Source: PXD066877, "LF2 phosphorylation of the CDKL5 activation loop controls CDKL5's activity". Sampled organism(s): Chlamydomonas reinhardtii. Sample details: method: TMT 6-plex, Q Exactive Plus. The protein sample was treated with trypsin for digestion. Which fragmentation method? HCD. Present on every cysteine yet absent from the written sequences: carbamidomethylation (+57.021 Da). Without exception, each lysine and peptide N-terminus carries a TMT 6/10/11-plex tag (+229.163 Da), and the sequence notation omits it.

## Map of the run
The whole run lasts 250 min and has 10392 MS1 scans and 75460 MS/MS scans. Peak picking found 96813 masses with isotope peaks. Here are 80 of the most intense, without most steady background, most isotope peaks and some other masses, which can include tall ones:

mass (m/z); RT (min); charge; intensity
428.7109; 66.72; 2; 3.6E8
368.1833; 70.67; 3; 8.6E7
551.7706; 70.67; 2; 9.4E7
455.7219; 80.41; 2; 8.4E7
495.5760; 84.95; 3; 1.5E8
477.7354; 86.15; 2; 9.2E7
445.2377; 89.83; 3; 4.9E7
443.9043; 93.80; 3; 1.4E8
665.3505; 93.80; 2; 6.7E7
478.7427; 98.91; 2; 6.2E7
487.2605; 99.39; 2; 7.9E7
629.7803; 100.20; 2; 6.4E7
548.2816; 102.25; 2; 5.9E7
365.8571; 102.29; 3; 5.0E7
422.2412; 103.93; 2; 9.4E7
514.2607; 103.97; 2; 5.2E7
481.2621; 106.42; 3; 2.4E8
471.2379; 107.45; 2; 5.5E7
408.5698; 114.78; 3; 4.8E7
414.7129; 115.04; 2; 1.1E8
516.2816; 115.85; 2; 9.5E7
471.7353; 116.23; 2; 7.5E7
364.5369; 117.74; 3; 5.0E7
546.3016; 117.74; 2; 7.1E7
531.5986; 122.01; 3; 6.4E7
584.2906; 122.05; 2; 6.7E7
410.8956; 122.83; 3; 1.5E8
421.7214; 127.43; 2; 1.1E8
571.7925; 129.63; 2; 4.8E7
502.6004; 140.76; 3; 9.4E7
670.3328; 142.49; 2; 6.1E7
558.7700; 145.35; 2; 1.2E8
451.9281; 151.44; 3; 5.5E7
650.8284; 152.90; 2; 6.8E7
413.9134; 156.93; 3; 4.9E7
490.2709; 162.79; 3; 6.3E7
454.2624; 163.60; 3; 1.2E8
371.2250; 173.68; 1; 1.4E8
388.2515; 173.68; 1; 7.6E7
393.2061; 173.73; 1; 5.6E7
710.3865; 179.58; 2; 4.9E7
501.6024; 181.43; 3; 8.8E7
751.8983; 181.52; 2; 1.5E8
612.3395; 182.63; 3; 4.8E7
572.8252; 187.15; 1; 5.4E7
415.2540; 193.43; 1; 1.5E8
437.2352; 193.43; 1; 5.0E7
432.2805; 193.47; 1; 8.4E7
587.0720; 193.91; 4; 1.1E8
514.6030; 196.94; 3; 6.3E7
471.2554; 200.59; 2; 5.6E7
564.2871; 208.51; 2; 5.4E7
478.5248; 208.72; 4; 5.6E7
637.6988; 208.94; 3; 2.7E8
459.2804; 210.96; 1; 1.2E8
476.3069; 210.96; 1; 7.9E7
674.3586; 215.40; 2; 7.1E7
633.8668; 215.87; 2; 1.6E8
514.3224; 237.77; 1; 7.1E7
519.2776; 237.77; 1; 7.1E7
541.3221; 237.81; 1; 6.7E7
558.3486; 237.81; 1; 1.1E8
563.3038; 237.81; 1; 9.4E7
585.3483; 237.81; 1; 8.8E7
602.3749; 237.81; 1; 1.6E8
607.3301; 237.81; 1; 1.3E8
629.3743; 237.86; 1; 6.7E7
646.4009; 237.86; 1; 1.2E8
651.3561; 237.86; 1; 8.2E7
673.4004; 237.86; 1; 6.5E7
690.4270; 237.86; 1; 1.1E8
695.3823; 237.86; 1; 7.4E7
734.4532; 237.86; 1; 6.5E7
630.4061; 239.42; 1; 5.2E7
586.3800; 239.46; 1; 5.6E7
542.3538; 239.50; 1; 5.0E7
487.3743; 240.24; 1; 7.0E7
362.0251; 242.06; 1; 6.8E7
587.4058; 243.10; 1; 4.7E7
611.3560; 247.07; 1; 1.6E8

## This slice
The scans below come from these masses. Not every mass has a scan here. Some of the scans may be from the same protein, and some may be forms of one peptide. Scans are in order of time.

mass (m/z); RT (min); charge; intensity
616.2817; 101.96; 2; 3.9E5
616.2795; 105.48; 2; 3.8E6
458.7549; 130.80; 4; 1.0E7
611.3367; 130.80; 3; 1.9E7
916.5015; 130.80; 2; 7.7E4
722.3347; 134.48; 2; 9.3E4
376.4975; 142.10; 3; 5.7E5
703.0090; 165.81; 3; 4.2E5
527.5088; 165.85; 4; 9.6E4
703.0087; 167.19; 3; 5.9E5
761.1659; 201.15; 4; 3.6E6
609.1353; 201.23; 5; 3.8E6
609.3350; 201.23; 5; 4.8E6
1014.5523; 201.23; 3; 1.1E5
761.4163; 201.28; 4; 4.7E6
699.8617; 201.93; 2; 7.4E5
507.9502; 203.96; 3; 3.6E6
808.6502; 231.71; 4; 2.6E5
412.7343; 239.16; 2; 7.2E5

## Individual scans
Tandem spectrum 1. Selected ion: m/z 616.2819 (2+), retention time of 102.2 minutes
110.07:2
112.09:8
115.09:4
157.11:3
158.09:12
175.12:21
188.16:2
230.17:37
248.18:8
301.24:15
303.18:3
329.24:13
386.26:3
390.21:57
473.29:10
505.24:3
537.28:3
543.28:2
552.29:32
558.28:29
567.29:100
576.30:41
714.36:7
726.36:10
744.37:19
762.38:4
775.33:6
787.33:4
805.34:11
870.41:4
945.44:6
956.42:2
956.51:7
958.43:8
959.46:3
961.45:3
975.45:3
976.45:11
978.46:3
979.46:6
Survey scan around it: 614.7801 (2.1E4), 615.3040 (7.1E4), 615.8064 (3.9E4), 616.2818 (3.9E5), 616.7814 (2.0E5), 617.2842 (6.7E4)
Annotated peaks: 112.09 R-NH3 immonium, 157.11 y1-H2O, 158.09 y1-NH3, 175.12 y1, 230.17 cleaved tag, 301.24 a1, 303.18 y3, 329.24 b1, 386.26 b2, 390.21 y4, 473.29 b3, 505.24 y5, 567.29 p-H3PO4++, 744.37 b6-H3PO4, 805.34 y9-H3PO4, 959.46 b9-H3PO4
Proposed peptide: VGSS[+79.9663]SDSGAR
Match probability: 55%
Alternatives: VGSSS[+79.9663]DSGAR - 40%
Source protein: Protein kinase domain-containing protein (CHLRE_17g739250v5, A0A2K3CRL8)

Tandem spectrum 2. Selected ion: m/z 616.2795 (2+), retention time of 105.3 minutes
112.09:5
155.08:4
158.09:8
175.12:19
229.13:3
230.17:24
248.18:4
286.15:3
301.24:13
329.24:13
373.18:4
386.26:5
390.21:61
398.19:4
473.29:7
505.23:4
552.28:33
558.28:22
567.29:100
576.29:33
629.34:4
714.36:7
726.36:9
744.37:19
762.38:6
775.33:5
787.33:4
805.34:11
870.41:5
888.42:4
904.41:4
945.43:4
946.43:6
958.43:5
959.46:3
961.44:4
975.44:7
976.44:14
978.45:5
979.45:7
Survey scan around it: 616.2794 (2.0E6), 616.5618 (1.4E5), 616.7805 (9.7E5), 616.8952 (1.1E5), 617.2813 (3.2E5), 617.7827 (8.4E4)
Annotated peaks: 112.09 R-NH3 immonium, 158.09 y1-NH3, 175.12 y1, 229.13 y2-NH3, 230.17 cleaved tag, 286.15 y3-NH3, 301.24 a1, 329.24 b1, 373.18 y4-NH3, 386.26 b2, 390.21 y4, 473.29 b3, 505.23 y5, 567.29 p-H3PO4++, 629.34 b5-H3PO4, 744.37 b6-H3PO4, 805.34 y9-H3PO4, 888.42 b8-H3PO4, 959.46 b9-H3PO4
Proposed peptide: VGSS[+79.9663]SDSGAR
Match probability: 60%
Alternatives: VGSSS[+79.9663]DSGAR - 35%
Source protein: Protein kinase domain-containing protein (CHLRE_17g739250v5, A0A2K3CRL8)

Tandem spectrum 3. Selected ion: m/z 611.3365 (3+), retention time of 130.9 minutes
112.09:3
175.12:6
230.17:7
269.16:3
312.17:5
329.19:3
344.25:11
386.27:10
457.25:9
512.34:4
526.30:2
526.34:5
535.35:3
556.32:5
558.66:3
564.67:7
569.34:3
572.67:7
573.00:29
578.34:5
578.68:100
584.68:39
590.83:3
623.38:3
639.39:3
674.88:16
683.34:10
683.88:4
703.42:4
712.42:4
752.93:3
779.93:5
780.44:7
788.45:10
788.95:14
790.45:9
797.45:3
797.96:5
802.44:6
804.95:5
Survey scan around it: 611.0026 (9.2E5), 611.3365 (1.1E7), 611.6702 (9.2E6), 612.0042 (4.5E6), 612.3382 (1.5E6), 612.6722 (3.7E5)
Annotated peaks: 112.09 R-NH3 immonium, 175.12 y1, 230.17 cleaved tag, 312.17 y3-NH3, 329.19 y3, 386.27 b1, 457.25 y5, 526.34 b6-H3PO4++, 556.32 y9++, 578.68 p-H3PO4+++, 590.83 y10-H3PO4++, 623.38 b4-H3PO4, 639.39 b8-H3PO4++, 674.88 y12-H3PO4++, 683.34 y7, 703.42 b10-H3PO4++
Proposed peptide: RPAS[+79.9663]AKPEGAPGR
Match probability: 99%
Source protein: Flagellar associated protein (CHLRE_09g387689v5, A0A2K3DDV4)

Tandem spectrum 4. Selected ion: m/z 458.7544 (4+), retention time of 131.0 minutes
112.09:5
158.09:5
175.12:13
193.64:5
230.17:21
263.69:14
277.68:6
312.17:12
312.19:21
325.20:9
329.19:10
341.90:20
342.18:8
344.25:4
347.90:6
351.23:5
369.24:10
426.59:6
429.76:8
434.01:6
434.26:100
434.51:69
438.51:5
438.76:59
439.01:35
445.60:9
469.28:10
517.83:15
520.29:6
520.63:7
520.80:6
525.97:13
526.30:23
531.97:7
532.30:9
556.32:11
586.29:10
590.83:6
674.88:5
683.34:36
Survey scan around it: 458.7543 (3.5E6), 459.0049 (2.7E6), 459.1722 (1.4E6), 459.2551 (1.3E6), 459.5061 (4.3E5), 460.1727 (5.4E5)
The same neutral mass as scan 3, in a different charge state and at about the same time. The peaks in common include that scan's y1, y3, y7 and y9++.
Annotated peaks: 112.09 R-NH3 immonium, 158.09 y1-NH3, 175.12 y1, 193.64 b1++, 230.17 cleaved tag, 277.68 b3++, 312.17 y3-NH3, 312.19 b4-H3PO4++, 329.19 y3, 342.18 y7++, 434.26 p-H3PO4++++, 434.51 p-H3PO4++++ isotope, 520.80 y8++, 556.32 y9++, 586.29 y6, 590.83 y10-H3PO4++, 674.88 y12-H3PO4++, 683.34 y7
Proposed peptide: RPAS[+79.9663]AKPEGAPGR
Match probability: 99%
Source protein: Flagellar associated protein (CHLRE_09g387689v5, A0A2K3DDV4)

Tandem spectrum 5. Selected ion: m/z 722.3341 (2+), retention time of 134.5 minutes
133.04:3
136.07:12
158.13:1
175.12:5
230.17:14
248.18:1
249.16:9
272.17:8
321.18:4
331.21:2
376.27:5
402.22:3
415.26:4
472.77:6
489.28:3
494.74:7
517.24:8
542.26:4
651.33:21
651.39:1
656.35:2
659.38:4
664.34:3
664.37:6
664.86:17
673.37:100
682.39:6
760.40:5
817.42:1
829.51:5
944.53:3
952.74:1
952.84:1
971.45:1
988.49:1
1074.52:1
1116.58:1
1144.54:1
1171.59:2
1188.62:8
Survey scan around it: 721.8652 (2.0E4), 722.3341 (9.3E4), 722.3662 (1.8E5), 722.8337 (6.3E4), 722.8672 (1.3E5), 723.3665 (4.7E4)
Annotated peaks: 175.12 y1, 230.17 cleaved tag, 272.17 y2, 331.21 b1, 489.28 b3, 760.40 b6, 817.42 b7, 1074.52 b10-H3PO4
Proposed peptide: TASVGDGSTS[+79.9663]PR
Match probability: 50%
Alternatives: TASVGDGS[+79.9663]TSPR - 10%; TASVGDGST[+79.9663]SPR - 5%
Source protein: Cyclic nucleotide-binding domain-containing protein (CHLRE_01g003751v5, A0A2K3E4W0), if the peptide is right

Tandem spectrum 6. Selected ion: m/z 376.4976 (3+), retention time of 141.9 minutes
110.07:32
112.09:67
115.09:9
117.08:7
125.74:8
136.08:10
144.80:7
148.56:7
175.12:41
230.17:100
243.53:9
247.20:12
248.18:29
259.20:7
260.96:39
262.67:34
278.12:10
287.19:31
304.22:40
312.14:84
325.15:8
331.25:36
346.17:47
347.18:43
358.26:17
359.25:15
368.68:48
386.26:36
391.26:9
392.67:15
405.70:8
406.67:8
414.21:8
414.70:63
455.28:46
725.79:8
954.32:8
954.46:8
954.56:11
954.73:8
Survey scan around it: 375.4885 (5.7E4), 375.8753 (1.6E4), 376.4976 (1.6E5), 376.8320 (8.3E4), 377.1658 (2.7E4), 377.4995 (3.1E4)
Annotated peaks: -
Proposed peptide: no confident match

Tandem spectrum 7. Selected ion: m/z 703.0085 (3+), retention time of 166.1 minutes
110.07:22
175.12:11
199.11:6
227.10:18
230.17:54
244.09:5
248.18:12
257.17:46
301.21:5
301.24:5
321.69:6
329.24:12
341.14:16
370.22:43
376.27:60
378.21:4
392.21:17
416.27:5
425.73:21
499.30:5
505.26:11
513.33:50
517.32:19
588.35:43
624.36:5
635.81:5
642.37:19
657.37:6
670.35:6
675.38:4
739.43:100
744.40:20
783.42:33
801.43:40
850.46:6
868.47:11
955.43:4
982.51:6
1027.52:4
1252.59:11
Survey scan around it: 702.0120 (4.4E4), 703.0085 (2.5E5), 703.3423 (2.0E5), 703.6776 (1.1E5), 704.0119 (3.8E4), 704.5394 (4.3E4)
Annotated peaks: 110.07 H immonium, 199.11 internal-PE-CO, 227.10 internal-PE, 230.17 cleaved tag, 244.09 internal-EN, 257.17 y2++, 301.24 a1, 321.69 y3++, 329.24 b1, 341.14 internal-PEN, 370.22 y4++, 376.27 y1, 416.27 b2, 425.73 y5-H2O++, 499.30 b3-H2O, 513.33 y2, 517.32 b3, 588.35 b4, 624.36 y3-H2O, 642.37 y3, 657.37 b5-H2O, 670.35 p-H3PO4+++, 675.38 b5, 739.43 y4, 744.40 b6-H3PO4, 801.43 b7-H3PO4, 850.46 y5-H2O, 868.47 y5, 982.51 y6, 1027.52 b9-H3PO4
Proposed peptide: VSTASS[+79.9663]GPENEPEHK
Match probability: 95%
Source protein: Protein kinase domain-containing protein (CHLRE_17g739250v5, A0A2K3CRL8)

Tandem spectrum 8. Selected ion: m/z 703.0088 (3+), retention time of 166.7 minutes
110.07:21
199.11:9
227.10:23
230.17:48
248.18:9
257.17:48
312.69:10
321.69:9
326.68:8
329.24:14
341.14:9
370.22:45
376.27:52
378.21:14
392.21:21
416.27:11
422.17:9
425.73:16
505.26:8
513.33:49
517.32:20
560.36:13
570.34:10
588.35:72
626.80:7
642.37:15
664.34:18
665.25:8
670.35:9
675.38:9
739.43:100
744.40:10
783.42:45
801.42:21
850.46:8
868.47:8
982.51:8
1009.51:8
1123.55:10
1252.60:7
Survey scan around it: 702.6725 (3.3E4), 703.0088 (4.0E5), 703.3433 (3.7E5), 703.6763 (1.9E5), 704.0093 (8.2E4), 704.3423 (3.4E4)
The same precursor as scan 7. Recurring here: scan 7's y2, y2++, y3, y3++, y4, y4++, y5 and y6.
Annotated peaks: 110.07 H immonium, 199.11 internal-PE-CO, 227.10 internal-PE, 230.17 cleaved tag, 257.17 y2++, 312.69 y3-H2O++, 321.69 y3++, 329.24 b1, 341.14 internal-PEN, 370.22 y4++, 376.27 y1, 416.27 b2, 425.73 y5-H2O++, 513.33 y2, 517.32 b3, 560.36 a4, 570.34 b4-H2O, 588.35 b4, 642.37 y3, 670.35 p-H3PO4+++, 675.38 b5, 739.43 y4, 744.40 b6-H3PO4, 801.42 b7-H3PO4, 850.46 y5-H2O, 868.47 y5, 982.51 y6
Proposed peptide: VSTASS[+79.9663]GPENEPEHK
Match probability: 98%
Source protein: Protein kinase domain-containing protein (CHLRE_17g739250v5, A0A2K3CRL8)

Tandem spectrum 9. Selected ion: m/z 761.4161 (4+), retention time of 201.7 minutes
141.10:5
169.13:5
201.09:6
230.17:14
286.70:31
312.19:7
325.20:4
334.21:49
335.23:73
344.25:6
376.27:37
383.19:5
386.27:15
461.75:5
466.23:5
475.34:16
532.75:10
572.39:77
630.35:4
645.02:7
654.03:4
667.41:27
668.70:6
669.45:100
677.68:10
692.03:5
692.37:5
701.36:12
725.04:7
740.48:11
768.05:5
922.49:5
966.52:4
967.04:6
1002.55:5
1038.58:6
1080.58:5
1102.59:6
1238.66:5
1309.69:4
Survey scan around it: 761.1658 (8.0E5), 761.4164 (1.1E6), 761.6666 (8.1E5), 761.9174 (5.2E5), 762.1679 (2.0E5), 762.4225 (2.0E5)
Annotated peaks: 201.09 internal-AE, 230.17 cleaved tag, 286.70 y3++, 334.21 b4-H3PO4++, 335.23 y4++, 376.27 y1, 383.19 b4++, 386.27 b1, 466.23 b6-H2O++, 475.34 y2, 532.75 b7++, 572.39 y3, 667.41 b4-H3PO4, 669.45 y4, 677.68 b17+++, 701.36 b18+++, 725.04 b19+++, 740.48 y5, 768.05 b20+++, 966.52 b7-H3PO4, 967.04 b17-H3PO4++, 1002.55 b18-H3PO4++, 1038.58 y19-NH3++, 1102.59 b20-H3PO4++
Proposed peptide: RPTT[+79.9663]PSN[+0.9840]GKPGAAAGAGAAEAPPVK selected as M+1
Match probability: 90%
Source protein: Flagellar associated protein (CHLRE_09g387689v5, A0A2K3DDV4)

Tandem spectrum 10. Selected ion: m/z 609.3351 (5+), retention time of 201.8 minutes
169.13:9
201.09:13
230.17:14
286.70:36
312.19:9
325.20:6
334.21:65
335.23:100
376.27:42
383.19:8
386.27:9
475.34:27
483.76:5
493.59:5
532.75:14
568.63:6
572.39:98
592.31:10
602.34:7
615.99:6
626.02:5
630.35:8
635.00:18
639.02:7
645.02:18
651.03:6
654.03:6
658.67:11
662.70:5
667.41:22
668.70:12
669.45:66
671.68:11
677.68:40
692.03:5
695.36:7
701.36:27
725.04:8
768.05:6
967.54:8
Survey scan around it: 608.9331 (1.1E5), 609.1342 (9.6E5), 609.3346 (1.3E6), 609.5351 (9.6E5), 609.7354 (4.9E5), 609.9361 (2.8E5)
Annotated peaks: 201.09 internal-AE, 230.17 cleaved tag, 286.70 y3++, 334.21 b4-H3PO4++, 335.23 y4++, 376.27 y1, 383.19 b4++, 386.27 b1, 475.34 y2, 483.76 b7-H3PO4++, 493.59 b9+++, 532.75 b7++, 568.63 b12+++, 572.39 y3, 592.31 b13+++, 615.99 b14+++, 635.00 b15+++, 658.67 b16+++, 667.41 b4-H3PO4, 669.45 y4, 677.68 b17+++, 701.36 b18+++, 725.04 b19+++, 768.05 b20+++
Proposed peptide: RPT[+79.9663]TPSN[+0.9840]GKPGAAAGAGAAEAPPVK selected as M+1
Match probability: 90%
Source protein: Flagellar associated protein (CHLRE_09g387689v5, A0A2K3DDV4)

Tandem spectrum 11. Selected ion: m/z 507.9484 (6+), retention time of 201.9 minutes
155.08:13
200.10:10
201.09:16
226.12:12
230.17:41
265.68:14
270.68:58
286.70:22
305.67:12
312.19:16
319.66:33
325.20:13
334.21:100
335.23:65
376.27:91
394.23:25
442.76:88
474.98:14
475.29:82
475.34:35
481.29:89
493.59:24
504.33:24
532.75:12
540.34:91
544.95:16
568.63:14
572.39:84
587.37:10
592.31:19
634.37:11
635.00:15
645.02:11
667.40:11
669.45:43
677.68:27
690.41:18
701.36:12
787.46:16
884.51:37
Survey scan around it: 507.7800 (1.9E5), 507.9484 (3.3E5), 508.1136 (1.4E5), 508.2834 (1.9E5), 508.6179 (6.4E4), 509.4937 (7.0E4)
Annotated peaks: 200.10 internal-GAA, 226.12 internal-PGA, 230.17 cleaved tag, 286.70 y3++, 334.21 b4-H3PO4++, 335.23 y4++, 376.27 y1, 475.34 y2, 572.39 y3, 667.40 b4-H3PO4, 669.45 y4, 690.41 b9-H3PO4++
Proposed peptide: RPTT[+79.9663]PSNGKPGAAAGAGAAEAPPVK selected as M+2
Match probability: 50%
Alternatives: RPTT[+79.9663]PSN[+0.9840]GKPGAAAGAGAAEAPPVK selected as M+1 - 30%; RPT[+79.9663]TPSNGKPGAAAGAGAAEAPPVK selected as M+2 - 5%
Source protein: Flagellar associated protein (CHLRE_09g387689v5, A0A2K3DDV4)

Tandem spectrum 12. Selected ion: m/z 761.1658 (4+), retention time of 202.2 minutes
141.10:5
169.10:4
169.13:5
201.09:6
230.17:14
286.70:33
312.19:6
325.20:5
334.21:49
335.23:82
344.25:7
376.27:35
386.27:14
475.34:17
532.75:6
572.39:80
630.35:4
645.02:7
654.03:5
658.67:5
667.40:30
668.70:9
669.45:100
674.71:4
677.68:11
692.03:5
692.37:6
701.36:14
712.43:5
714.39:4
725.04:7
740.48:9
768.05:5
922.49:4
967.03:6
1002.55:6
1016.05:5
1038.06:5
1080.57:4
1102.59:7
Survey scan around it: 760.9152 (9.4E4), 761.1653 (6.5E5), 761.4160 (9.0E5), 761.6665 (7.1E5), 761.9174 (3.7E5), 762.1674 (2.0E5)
Annotated peaks: 141.10 internal-AP-CO, 169.10 internal-AP, 201.09 internal-AE, 230.17 cleaved tag, 286.70 y3++, 334.21 b4-H3PO4++, 335.23 y4++, 376.27 y1, 386.27 b1, 475.34 y2, 532.75 b7++, 572.39 y3, 658.67 b16+++, 667.40 b4-H3PO4, 669.45 y4, 677.68 b17+++, 701.36 b18+++, 714.39 internal-PSN[+0.9840]GK, 725.04 b19+++, 740.48 y5, 768.05 b20+++, 967.03 b17-H3PO4++, 1002.55 b18-H3PO4++, 1038.06 b19-H3PO4++, 1102.59 b20-H3PO4++
Proposed peptide: RPT[+79.9663]TPSN[+0.9840]GKPGAAAGAGAAEAPPVK
Match probability: 90%
Source protein: Flagellar associated protein (CHLRE_09g387689v5, A0A2K3DDV4)

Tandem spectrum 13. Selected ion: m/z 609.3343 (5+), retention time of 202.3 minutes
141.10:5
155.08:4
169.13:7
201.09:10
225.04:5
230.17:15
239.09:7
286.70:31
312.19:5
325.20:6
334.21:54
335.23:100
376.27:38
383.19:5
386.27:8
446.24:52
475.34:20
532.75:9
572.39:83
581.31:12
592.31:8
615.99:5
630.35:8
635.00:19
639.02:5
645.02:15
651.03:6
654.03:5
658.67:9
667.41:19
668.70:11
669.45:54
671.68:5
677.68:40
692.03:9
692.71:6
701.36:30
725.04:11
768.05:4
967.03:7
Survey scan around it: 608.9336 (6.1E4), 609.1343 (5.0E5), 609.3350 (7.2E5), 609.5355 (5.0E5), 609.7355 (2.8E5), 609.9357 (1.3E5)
Annotated peaks: 155.08 internal-PG, 201.09 internal-AE, 230.17 cleaved tag, 286.70 y3++, 334.21 b4-H3PO4++, 335.23 y4++, 376.27 y1, 383.19 b4++, 386.27 b1, 475.34 y2, 532.75 b7++, 572.39 y3, 592.31 b13+++, 615.99 b14+++, 635.00 b15+++, 658.67 b16+++, 667.41 b4-H3PO4, 669.45 y4, 677.68 b17+++, 701.36 b18+++, 725.04 b19+++, 768.05 b20+++, 967.03 b17-H3PO4++
Proposed peptide: RPT[+79.9663]TPSN[+0.9840]GKPGAAAGAGAAEAPPVK selected as M+1
Match probability: 90%
Source protein: Flagellar associated protein (CHLRE_09g387689v5, A0A2K3DDV4)

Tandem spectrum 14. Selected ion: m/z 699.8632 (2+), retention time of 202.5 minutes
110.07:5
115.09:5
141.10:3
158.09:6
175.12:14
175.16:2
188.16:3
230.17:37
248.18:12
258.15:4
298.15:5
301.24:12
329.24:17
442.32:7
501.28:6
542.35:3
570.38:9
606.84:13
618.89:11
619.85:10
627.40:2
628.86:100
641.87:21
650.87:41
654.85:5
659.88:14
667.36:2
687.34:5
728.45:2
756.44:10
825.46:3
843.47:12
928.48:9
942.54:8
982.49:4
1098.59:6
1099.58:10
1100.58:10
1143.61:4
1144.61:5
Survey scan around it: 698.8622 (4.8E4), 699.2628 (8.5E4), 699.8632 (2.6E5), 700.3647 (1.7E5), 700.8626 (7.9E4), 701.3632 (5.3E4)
Annotated peaks: 158.09 y1-NH3, 175.12 y1, 230.17 cleaved tag, 258.15 y2-H3PO4, 301.24 a1, 329.24 b1, 442.32 b2, 570.38 b3, 627.40 b4, 650.87 p-H3PO4++, 728.45 a5, 756.44 b5, 825.46 b6-H2O, 843.47 b6, 942.54 b7
Proposed peptide: VLQGESVTT[+79.9663]R
Match probability: 90%
Alternatives: VLQGESVT[+79.9663]TR - 5%
Source protein: Protein kinase domain-containing protein (CHLRE_17g739250v5, A0A2K3CRL8)

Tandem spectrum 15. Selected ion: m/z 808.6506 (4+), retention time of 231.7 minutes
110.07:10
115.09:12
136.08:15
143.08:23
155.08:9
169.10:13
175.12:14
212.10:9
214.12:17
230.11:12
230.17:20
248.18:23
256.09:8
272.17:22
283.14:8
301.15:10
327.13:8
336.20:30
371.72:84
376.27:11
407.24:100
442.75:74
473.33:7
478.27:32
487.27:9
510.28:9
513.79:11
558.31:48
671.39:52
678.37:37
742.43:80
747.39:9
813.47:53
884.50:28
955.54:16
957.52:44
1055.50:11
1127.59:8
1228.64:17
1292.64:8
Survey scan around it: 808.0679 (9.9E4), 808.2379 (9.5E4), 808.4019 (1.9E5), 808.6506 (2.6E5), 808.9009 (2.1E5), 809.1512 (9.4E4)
Annotated peaks: -
Proposed peptide: no peptide assigned

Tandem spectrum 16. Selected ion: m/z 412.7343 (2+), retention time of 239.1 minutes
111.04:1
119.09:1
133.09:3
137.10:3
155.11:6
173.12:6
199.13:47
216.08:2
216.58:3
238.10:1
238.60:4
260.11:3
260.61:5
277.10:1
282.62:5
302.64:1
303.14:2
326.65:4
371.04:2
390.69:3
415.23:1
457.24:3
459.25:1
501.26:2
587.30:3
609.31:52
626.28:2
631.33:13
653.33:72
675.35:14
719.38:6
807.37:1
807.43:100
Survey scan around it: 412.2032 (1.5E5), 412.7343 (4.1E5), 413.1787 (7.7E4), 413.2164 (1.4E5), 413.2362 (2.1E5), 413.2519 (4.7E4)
Annotated peaks: -
Proposed peptide: no reliable match

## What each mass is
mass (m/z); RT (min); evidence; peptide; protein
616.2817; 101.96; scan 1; VGSS[+79.9663]SDSGAR (site uncertain); Protein kinase domain-containing protein (A0A2K3CRL8)
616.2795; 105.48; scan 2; VGSS[+79.9663]SDSGAR (site uncertain); Protein kinase domain-containing protein (A0A2K3CRL8)
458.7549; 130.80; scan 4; RPAS[+79.9663]AKPEGAPGR; Flagellar associated protein (A0A2K3DDV4)
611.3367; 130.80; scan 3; RPAS[+79.9663]AKPEGAPGR; Flagellar associated protein (A0A2K3DDV4)
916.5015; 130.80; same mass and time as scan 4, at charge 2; RPAS[+79.9663]AKPEGAPGR; Flagellar associated protein (A0A2K3DDV4)
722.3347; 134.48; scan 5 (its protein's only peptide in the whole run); TASVGDGSTS[+79.9663]PR (uncertain); Cyclic nucleotide-binding domain-containing protein (A0A2K3E4W0), if the peptide is right (rests on one peptide)
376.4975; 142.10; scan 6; unassigned; -
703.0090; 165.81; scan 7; VSTASS[+79.9663]GPENEPEHK; Protein kinase domain-containing protein (A0A2K3CRL8)
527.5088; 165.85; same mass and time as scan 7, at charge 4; VSTASS[+79.9663]GPENEPEHK; Protein kinase domain-containing protein (A0A2K3CRL8)
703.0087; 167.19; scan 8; VSTASS[+79.9663]GPENEPEHK; Protein kinase domain-containing protein (A0A2K3CRL8)
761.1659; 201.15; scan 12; RPT[+79.9663]TPSN[+0.9840]GKPGAAAGAGAAEAPPVK; Flagellar associated protein (A0A2K3DDV4)
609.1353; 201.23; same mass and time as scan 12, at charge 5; RPT[+79.9663]TPSN[+0.9840]GKPGAAAGAGAAEAPPVK; Flagellar associated protein (A0A2K3DDV4)
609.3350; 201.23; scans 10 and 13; RPT[+79.9663]TPSN[+0.9840]GKPGAAAGAGAAEAPPVK selected as M+1; Flagellar associated protein (A0A2K3DDV4)
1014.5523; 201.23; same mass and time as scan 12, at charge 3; RPT[+79.9663]TPSN[+0.9840]GKPGAAAGAGAAEAPPVK; Flagellar associated protein (A0A2K3DDV4)
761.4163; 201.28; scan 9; RPTT[+79.9663]PSN[+0.9840]GKPGAAAGAGAAEAPPVK selected as M+1; Flagellar associated protein (A0A2K3DDV4)
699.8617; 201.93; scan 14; VLQGESVTT[+79.9663]R (site uncertain); Protein kinase domain-containing protein (A0A2K3CRL8)
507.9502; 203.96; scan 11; RPTT[+79.9663]PSNGKPGAAAGAGAAEAPPVK selected as M+2 (modification uncertain); Flagellar associated protein (A0A2K3DDV4)
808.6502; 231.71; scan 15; unassigned; -
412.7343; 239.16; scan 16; unassigned; -

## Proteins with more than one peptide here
- Scans 1, 2, 7, 8 and 14: 3 peptides of Protein kinase domain-containing protein (CHLRE_17g739250v5, A0A2K3CRL8). These scans cover residues 58-72, 351-360 and 631-640 of its 742 residues.
- Scans 3, 4, 9, 10, 11, 12 and 13: 2 peptides of Flagellar associated protein (CHLRE_09g387689v5, A0A2K3DDV4). These scans cover residues 1192-1216 and 1555-1567 of its 1638 residues.